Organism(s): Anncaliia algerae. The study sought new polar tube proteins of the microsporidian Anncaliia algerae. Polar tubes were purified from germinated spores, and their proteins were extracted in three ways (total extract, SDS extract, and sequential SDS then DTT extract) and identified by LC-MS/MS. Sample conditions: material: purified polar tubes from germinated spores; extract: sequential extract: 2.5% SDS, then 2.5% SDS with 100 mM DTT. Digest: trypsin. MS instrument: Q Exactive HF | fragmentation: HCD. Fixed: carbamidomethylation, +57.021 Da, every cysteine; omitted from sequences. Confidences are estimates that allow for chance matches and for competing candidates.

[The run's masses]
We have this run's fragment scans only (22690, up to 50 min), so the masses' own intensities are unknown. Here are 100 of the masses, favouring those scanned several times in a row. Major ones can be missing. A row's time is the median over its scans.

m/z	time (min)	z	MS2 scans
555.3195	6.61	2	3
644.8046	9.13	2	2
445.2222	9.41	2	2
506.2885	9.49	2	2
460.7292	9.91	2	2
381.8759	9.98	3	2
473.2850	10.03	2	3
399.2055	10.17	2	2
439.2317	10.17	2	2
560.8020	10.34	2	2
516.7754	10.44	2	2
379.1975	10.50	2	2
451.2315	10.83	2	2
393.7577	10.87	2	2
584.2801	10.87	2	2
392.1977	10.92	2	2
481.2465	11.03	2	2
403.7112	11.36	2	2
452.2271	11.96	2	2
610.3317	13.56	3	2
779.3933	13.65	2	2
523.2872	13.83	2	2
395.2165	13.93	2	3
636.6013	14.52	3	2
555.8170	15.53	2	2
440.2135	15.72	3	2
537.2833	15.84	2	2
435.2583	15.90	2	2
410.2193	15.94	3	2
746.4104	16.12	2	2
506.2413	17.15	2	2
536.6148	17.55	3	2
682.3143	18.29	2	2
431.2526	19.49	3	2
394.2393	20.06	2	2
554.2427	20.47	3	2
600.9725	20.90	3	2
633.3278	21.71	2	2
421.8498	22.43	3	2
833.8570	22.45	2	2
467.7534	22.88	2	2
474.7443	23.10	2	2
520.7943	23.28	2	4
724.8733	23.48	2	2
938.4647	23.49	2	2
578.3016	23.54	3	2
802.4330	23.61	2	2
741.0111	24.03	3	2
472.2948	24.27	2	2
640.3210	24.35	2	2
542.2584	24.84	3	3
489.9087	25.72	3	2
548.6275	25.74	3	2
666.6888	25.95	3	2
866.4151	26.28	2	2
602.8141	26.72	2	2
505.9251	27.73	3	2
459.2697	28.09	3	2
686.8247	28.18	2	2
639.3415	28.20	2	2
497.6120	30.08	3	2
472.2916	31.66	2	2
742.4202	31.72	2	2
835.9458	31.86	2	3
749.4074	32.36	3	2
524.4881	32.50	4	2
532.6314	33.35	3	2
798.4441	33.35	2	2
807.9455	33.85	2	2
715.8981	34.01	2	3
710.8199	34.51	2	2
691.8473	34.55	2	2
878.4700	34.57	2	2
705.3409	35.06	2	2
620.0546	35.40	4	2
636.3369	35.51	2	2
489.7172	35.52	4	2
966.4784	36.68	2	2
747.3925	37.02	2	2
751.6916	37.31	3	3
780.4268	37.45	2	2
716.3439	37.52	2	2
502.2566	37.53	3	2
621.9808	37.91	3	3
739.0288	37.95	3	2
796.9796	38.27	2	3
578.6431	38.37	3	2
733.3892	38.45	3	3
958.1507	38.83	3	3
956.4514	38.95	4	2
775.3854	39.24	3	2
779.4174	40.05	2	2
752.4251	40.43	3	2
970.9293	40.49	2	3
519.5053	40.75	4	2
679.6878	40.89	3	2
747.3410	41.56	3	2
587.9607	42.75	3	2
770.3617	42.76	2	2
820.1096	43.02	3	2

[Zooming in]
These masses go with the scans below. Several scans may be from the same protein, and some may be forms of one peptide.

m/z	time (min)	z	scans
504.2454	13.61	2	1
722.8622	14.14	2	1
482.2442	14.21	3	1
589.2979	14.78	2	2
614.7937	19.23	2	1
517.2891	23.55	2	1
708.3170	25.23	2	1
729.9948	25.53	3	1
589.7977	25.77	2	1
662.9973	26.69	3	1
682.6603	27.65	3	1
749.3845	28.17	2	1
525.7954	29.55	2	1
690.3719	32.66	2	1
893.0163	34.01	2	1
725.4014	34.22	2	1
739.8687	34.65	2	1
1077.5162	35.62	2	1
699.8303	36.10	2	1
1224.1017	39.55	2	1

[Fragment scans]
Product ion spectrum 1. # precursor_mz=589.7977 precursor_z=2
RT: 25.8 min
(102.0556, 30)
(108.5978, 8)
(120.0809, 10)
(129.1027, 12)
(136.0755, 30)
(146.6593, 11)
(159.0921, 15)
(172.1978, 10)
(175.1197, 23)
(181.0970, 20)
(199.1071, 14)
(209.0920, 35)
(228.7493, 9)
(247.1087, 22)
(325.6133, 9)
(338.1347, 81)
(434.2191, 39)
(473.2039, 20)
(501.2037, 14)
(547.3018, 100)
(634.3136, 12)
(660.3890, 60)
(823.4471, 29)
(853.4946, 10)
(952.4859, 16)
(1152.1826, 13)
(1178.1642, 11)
Ranked matches:
1) EPEYILCVR	almost certain
Peaks accounted for:
y(4) 547.3018
b(3)-18 338.1347
y(5) 660.3890
y(3) 434.2191
b(2)-18 209.0920
a(1) 102.0556
imm Y 136.0755
y(6) 823.4471
y(1) 175.1197
y(7) 952.4859
a(2) 199.1071
b(4)-18 501.2037

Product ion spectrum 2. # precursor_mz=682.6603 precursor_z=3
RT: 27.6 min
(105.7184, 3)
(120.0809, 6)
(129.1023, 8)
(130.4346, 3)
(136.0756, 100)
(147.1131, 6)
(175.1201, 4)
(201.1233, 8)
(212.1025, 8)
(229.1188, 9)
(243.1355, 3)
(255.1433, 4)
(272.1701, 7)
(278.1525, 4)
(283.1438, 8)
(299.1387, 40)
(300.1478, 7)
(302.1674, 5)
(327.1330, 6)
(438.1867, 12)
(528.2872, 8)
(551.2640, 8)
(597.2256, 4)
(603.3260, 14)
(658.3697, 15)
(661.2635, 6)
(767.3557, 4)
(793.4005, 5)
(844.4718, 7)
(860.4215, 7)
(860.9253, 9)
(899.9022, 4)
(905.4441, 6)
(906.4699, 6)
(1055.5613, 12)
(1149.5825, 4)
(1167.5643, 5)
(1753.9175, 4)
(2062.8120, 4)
Ranked matches:
1) YYGGNENVDKIELLCMK	almost certain
Peaks accounted for:
imm Y 136.0756
a(2) 299.1387
y(3) 438.1867
y(15)(2+) iso1 860.9253
y(1)-18 129.1023
y(4) 551.2640
y(15)(2+) 860.4215
y(1) 147.1131
y(7) 906.4699
b(2) 327.1330
y(6) 793.4005
y(2) 278.1525
y(9) 1149.5825
int(IE) 243.1355

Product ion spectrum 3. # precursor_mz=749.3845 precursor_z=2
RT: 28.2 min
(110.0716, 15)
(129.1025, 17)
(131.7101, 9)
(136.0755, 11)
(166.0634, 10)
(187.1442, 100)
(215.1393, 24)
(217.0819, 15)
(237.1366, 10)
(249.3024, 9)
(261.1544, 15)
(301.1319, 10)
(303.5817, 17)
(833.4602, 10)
Ranked matches:
1) TISEAYTNMILNK	highly likely
Peaks accounted for:
a(2) 187.1442
b(2) 215.1393
y(1)-18 129.1025
y(2) 261.1544
int(SE) 217.0819
imm Y 136.0755
y(7) 833.4602

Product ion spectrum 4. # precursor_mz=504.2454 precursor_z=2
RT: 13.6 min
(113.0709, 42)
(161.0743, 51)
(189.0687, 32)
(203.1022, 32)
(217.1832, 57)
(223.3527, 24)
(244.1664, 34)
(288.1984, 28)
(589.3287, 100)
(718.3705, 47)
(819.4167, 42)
Ranked matches:
1) GMTEATELR	almost certain
Peaks accounted for:
y(5) 589.3287
a(2) 161.0743
y(6) 718.3705
y(7) 819.4167
b(2) 189.0687
y(2) 288.1984

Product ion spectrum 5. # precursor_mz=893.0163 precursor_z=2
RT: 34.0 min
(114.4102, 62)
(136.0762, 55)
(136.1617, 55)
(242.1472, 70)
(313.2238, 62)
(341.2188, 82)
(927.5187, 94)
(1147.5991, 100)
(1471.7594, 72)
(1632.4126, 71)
Ranked matches:
1) GLAVVVVGYPATPVISSR	about even
Peaks accounted for:
y(11) 1147.5991
y(9) 927.5187
b(4) 341.2188
b(3) 242.1472
a(4) 313.2238
imm Y 136.0762

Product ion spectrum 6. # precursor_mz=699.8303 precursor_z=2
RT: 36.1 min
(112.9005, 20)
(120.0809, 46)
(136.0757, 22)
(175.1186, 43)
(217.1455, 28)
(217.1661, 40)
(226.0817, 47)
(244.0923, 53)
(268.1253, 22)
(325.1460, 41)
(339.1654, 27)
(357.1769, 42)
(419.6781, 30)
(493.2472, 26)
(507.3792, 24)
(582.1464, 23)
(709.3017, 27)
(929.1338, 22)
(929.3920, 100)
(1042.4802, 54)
Ranked matches:
1) QDILGYFEEER	almost certain
Peaks accounted for:
y(7) 929.3920
y(8) 1042.4802
b(2) 244.0923
b(2)-18 226.0817
imm F 120.0809
y(1) 175.1186
b(3) 357.1769
b(3)-18 339.1654
imm Y 136.0757

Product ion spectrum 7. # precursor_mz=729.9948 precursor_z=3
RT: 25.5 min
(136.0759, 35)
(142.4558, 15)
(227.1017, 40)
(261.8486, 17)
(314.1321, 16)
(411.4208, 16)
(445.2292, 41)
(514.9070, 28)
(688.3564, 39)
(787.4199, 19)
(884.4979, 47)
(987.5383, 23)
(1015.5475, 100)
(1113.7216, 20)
Ranked matches:
1) QM(+15.99)NSPFEYCDLVTTTTHK	about even
Peaks accounted for:
y(9) 1015.5475
y(6) 688.3564
imm Y 136.0759
y(7) 787.4199

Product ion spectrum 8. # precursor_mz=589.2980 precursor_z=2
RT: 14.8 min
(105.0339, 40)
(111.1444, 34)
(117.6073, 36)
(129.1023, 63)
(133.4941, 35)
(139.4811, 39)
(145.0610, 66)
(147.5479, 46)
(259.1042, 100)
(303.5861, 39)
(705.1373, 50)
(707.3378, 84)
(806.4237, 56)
Ranked matches:
1) SGNIVGCTIEK	highly likely
Peaks accounted for:
b(3) 259.1042
y(6) 707.3378
b(2) 145.0610
y(1)-18 129.1023
y(7) 806.4237

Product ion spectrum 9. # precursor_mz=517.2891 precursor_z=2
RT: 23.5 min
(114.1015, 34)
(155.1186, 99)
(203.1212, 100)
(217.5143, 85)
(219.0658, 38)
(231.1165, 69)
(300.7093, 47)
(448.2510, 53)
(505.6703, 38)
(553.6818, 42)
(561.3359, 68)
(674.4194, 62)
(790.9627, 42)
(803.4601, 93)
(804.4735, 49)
Ranked matches:
1) VMEIISSVR	almost certain
Peaks accounted for:
a(2) 203.1212
y(7) 803.4601
b(2) 231.1165
y(5) 561.3359
y(6) 674.4194
y(4) 448.2510

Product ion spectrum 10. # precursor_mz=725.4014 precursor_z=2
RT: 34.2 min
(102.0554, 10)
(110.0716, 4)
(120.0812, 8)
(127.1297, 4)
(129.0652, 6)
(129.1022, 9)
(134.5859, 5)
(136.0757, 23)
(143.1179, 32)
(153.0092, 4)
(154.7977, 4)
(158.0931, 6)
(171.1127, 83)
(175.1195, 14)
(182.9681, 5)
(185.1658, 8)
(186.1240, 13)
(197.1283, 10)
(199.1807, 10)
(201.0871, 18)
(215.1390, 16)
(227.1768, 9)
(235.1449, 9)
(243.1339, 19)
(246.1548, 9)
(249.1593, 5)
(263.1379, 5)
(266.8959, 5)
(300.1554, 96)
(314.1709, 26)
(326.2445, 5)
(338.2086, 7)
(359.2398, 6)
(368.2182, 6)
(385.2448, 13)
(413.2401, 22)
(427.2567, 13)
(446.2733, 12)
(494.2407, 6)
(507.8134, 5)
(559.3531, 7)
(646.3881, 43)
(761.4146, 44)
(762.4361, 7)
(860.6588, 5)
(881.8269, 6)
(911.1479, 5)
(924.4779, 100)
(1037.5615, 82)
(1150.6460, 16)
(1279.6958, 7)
Ranked matches:
1) VAEILYDSISIAR	almost certain
Peaks accounted for:
y(8) 924.4779
b(3) 300.1554
b(2) 171.1127
y(9) 1037.5615
y(7) 761.4146
y(6) 646.3881
a(2) 143.1179
int(AEI) 314.1709
imm Y 136.0757
b(4) 413.2401
int(EI) 243.1339
int(AE) 201.0871
y(10) 1150.6460
int(EI-28) 215.1390
y(1) 175.1195
int(AEIL) 427.2567
a(4) 385.2448
y(4) 446.2733
imm E 102.0554
int(IL-28) 199.1807
y(2) 246.1548
int(IL) 227.1768
y(5) 559.3531
y(11) 1279.6958
y(3) 359.2398
y(1)-17 158.0931

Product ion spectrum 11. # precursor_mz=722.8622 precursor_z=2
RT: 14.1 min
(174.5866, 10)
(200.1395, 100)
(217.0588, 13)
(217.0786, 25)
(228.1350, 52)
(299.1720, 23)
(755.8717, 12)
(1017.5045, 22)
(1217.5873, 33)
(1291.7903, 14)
Ranked matches:
1) NIAEGGSTGNHLFK	about even
Peaks accounted for:
a(2) 200.1395
b(2) 228.1350
y(12) 1217.5873
b(3) 299.1720
y(10) 1017.5045

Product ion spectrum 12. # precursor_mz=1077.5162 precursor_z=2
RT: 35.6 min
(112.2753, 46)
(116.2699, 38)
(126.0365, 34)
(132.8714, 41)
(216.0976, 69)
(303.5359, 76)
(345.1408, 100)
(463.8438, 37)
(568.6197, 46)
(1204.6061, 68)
Ranked matches:
1) SQEITDEFGISCPIETISK	about even
Peaks accounted for:
b(3) 345.1408
b(2) 216.0976
y(11) 1204.6061

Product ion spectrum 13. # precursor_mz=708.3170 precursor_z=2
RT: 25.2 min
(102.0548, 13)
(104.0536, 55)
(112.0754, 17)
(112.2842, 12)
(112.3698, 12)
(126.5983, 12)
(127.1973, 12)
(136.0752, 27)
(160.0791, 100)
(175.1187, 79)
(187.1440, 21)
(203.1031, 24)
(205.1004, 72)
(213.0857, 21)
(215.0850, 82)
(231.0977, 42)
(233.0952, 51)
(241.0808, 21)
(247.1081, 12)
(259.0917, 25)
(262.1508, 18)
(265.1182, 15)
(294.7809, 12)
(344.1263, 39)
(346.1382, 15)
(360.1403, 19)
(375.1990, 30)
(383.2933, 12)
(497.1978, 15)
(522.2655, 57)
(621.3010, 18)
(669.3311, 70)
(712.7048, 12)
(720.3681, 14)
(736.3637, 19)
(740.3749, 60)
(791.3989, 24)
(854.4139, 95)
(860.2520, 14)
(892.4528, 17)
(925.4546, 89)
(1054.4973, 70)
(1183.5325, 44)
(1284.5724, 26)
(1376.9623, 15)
Ranked matches:
1) MTEEANAFFAER	almost certain
Peaks accounted for:
y(7) 854.4139
y(8) 925.4546
b(2)-18 215.0850
y(1) 175.1187
a(2) 205.1004
y(5) 669.3311
y(9) 1054.4973
y(6) 740.3749
y(4) 522.2655
imm M 104.0536
b(2) 233.0952
y(10) 1183.5325
int(TE) 231.0977
b(3)-18 344.1263
y(3) 375.1990
y(11) 1284.5724
int(EE) 259.0917
int(TE-28) 203.1031
int(EE-18) 241.0808
int(TE-18) 213.0857
int(TEE) 360.1403
imm E 102.0548

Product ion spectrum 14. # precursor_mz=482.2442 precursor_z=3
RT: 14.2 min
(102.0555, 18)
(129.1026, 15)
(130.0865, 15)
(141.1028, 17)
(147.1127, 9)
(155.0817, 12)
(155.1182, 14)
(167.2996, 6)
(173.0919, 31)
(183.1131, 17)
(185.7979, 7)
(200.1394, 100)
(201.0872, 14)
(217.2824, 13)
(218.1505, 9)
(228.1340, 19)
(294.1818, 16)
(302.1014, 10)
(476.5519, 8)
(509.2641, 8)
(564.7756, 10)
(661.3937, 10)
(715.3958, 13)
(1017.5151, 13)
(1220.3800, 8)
Ranked matches:
1) NIAEGGSTGNHLFK	highly likely
Peaks accounted for:
a(2) 200.1394
int(AE-28) 173.0919
b(2) 228.1340
imm E 102.0555
y(2) 294.1818
y(1)-17 130.0865
y(1)-18 129.1026
int(AE) 201.0872
y(10) 1017.5151
y(6) 715.3958
y(11)-18(2+) 564.7756
y(1) 147.1127
y(10)(2+) 509.2641

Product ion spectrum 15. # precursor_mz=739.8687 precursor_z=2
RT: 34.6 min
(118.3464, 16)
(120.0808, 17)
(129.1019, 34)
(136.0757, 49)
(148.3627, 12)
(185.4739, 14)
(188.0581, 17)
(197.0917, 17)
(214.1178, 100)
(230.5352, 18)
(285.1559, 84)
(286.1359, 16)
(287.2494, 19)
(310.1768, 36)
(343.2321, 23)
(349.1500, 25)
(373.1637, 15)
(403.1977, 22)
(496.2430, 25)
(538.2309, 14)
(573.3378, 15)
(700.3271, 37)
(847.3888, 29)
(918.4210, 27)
Ranked matches:
1) VNAYIAFGFADYK	almost certain
Peaks accounted for:
b(2) 214.1178
b(3) 285.1559
imm Y 136.0757
y(6) 700.3271
y(2) 310.1768
y(1)-18 129.1019
y(7) 847.3888
y(8) 918.4210
y(4) 496.2430
int(NAY) 349.1500
b(2)-17 197.0917
imm F 120.0808

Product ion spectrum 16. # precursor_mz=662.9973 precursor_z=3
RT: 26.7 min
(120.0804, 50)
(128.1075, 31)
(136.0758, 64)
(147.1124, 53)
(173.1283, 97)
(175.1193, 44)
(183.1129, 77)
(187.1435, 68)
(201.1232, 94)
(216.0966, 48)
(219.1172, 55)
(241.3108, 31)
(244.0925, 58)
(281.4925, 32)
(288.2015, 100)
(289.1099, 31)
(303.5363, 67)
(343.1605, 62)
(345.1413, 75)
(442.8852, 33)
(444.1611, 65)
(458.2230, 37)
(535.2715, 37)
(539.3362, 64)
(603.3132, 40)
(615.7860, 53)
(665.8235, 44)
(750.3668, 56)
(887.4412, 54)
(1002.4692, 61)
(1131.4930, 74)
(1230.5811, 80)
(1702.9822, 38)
Ranked matches:
1) VTLTNEVVEDHFEGEIR	almost certain
Peaks accounted for:
y(2) 288.2015
a(2) 173.1283
b(2) 201.1232
y(10) 1230.5811
b(2)-18 183.1129
int(TNE) 345.1413
y(9) 1131.4930
int(NEV) 343.1605
y(8) 1002.4692
int(NE) 244.0925
y(6) 750.3668
y(7) 887.4412
y(10)(2+) 615.7860
imm F 120.0804
int(TN) 216.0966
y(1) 175.1193
y(5) 603.3132
int(LTNE) 458.2230

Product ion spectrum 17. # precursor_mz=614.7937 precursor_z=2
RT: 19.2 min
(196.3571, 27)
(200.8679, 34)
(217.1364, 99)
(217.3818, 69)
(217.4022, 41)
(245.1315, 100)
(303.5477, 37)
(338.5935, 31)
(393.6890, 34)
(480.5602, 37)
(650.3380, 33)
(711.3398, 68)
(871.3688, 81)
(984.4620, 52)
Ranked matches:
1) MLICGASAYSR	highly likely
Peaks accounted for:
b(2) 245.1315
a(2) 217.1364
y(8) 871.3688
y(7) 711.3398
y(9) 984.4620

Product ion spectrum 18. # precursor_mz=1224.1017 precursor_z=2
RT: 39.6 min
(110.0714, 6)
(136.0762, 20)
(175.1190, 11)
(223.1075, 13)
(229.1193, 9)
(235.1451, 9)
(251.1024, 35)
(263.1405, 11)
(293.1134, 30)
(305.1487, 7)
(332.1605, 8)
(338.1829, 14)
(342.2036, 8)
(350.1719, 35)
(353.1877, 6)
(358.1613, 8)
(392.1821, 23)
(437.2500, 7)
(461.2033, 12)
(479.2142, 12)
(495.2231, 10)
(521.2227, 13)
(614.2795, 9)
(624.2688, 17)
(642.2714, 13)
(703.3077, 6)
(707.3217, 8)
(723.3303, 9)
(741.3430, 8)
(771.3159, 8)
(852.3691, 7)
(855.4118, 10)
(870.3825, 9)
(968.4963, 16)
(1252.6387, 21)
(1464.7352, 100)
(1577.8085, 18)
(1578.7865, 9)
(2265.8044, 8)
Ranked matches:
1) SYVYEVELPDGNILSTTEVYR	almost certain
Peaks accounted for:
y(13) 1464.7352
b(2) 251.1024
b(3) 350.1719
int(YE) 293.1134
int(VYE) 392.1821
y(11) 1252.6387
imm Y 136.0762
y(14) 1577.8085
b(5)-18 624.2688
y(8) 968.4963
y(2) 338.1829
int(YEVE) 521.2227
a(2) 223.1075
b(5) 642.2714
int(YV) 263.1405
y(1) 175.1190
b(4)-18 495.2231
y(7) 855.4118
b(7) 870.3825
a(5) 614.2795
int(EV) 229.1193
int(YV-28) 235.1451
b(6)-18 723.3303
b(3)-18 332.1605
b(6) 741.3430
int(VEL) 342.2036
int(EVE) 358.1613
b(7)-18 852.3691
y(3) 437.2500

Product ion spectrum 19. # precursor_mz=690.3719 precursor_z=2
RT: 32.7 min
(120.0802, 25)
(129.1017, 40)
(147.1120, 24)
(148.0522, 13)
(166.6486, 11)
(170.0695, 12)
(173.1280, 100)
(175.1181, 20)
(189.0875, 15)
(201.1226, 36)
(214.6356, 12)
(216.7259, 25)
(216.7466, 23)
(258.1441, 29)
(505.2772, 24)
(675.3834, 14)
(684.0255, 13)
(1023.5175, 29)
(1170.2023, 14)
Ranked matches:
1) SIGVSNFGINMLK	almost certain
Peaks accounted for:
a(2) 173.1280
y(1)-18 129.1017
b(2) 201.1226
b(3) 258.1441
y(9) 1023.5175
imm F 120.0802
y(4) 505.2772
y(1) 147.1120
y(6) 675.3834

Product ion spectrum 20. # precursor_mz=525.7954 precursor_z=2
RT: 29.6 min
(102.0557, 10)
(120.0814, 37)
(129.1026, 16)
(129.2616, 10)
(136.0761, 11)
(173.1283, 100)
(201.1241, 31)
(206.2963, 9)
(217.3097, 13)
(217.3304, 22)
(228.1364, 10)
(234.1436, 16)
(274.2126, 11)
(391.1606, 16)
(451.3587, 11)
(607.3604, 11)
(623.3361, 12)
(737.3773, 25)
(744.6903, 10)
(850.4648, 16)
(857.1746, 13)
Ranked matches:
1) SLINEFISK	almost certain
Peaks accounted for:
a(2) 173.1283
imm F 120.0814
b(2) 201.1241
y(6) 737.3773
int(NEF) 391.1606
y(2) 234.1436
y(1)-18 129.1026
y(7) 850.4648
y(5) 623.3361
imm E 102.0557

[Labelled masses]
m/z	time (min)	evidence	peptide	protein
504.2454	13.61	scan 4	GMTEATELR	Ribosomal protein L30P (A0A059EYW2)
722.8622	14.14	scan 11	NIAEGGSTGNHLFK (uncertain)	Ribosomal protein L30P (A0A059EYW2), if the peptide is right
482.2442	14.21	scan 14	NIAEGGSTGNHLFK	Ribosomal protein L30P (A0A059EYW2)
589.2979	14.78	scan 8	SGNIVGCTIEK	Myosin motor domain-containing protein (A0A059EXH1)
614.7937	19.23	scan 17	MLICGASAYSR	Serine hydroxymethyltransferase (A0A059F249)
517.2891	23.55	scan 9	VMEIISSVR	Proteasome alpha-type subunits domain-containing protein (A0A059F5R7)
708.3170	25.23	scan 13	MTEEANAFFAER	Ribosomal protein L30P (A0A059EYW2)
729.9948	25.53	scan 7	QM(+15.99)NSPFEYCDLVTTTTHK (uncertain)	Serine hydroxymethyltransferase (A0A059F249), if the peptide is right
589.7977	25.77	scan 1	EPEYILCVR	Ribosomal protein L30P (A0A059EYW2)
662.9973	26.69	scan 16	VTLTNEVVEDHFEGEIR	Ribosomal protein L30P (A0A059EYW2)
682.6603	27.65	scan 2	YYGGNENVDKIELLCMK	Serine hydroxymethyltransferase (A0A059F249)
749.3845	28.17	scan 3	TISEAYTNMILNK	Myosin motor domain-containing protein (A0A059EXH1)
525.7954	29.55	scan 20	SLINEFISK	Myosin motor domain-containing protein (A0A059EXH1)
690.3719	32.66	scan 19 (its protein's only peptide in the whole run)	SIGVSNFGINMLK	NADP-dependent oxidoreductase domain-containing protein (A0A059F293) (rests on one peptide)
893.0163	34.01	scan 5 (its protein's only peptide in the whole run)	GLAVVVVGYPATPVISSR (uncertain)	Aminotransferase class I/classII large domain-containing protein (A0A059F4X2), if the peptide is right (rests on one peptide)
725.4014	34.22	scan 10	VAEILYDSISIAR	Serine hydroxymethyltransferase (A0A059F249)
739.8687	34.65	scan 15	VNAYIAFGFADYK	Ribosomal protein L30P (A0A059EYW2)
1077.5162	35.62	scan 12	SQEITDEFGISCPIETISK (uncertain)	Proteasome alpha-type subunits domain-containing protein (A0A059F5R7), if the peptide is right
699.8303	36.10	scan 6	QDILGYFEEER	Myosin motor domain-containing protein (A0A059EXH1)
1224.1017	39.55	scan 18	SYVYEVELPDGNILSTTEVYR	Myosin motor domain-containing protein (A0A059EXH1)

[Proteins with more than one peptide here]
- Scans 1, 4, 13, 14, 15 and 16: 6 peptides of Ribosomal protein L30P (H312_02531, A0A059EYW2). These scans cover residues 6-14, 24-35, 79-87, 129-141, 160-176 and 218-231 of its 240 residues. Scan 11 may belong here too.
- Scans 2, 10 and 17: 3 peptides of Serine hydroxymethyltransferase (H312_01249, A0A059F249). These scans cover residues 65-81, 178-188 and 396-408 of its 457 residues. Scan 7 may belong here too.
- Scans 3, 6, 8, 18 and 20: 5 peptides of Myosin motor domain-containing protein (H312_03016, A0A059EXH1). These scans cover residues 26-46, 124-136, 217-227, 705-715 and 862-870 of its 954 residues.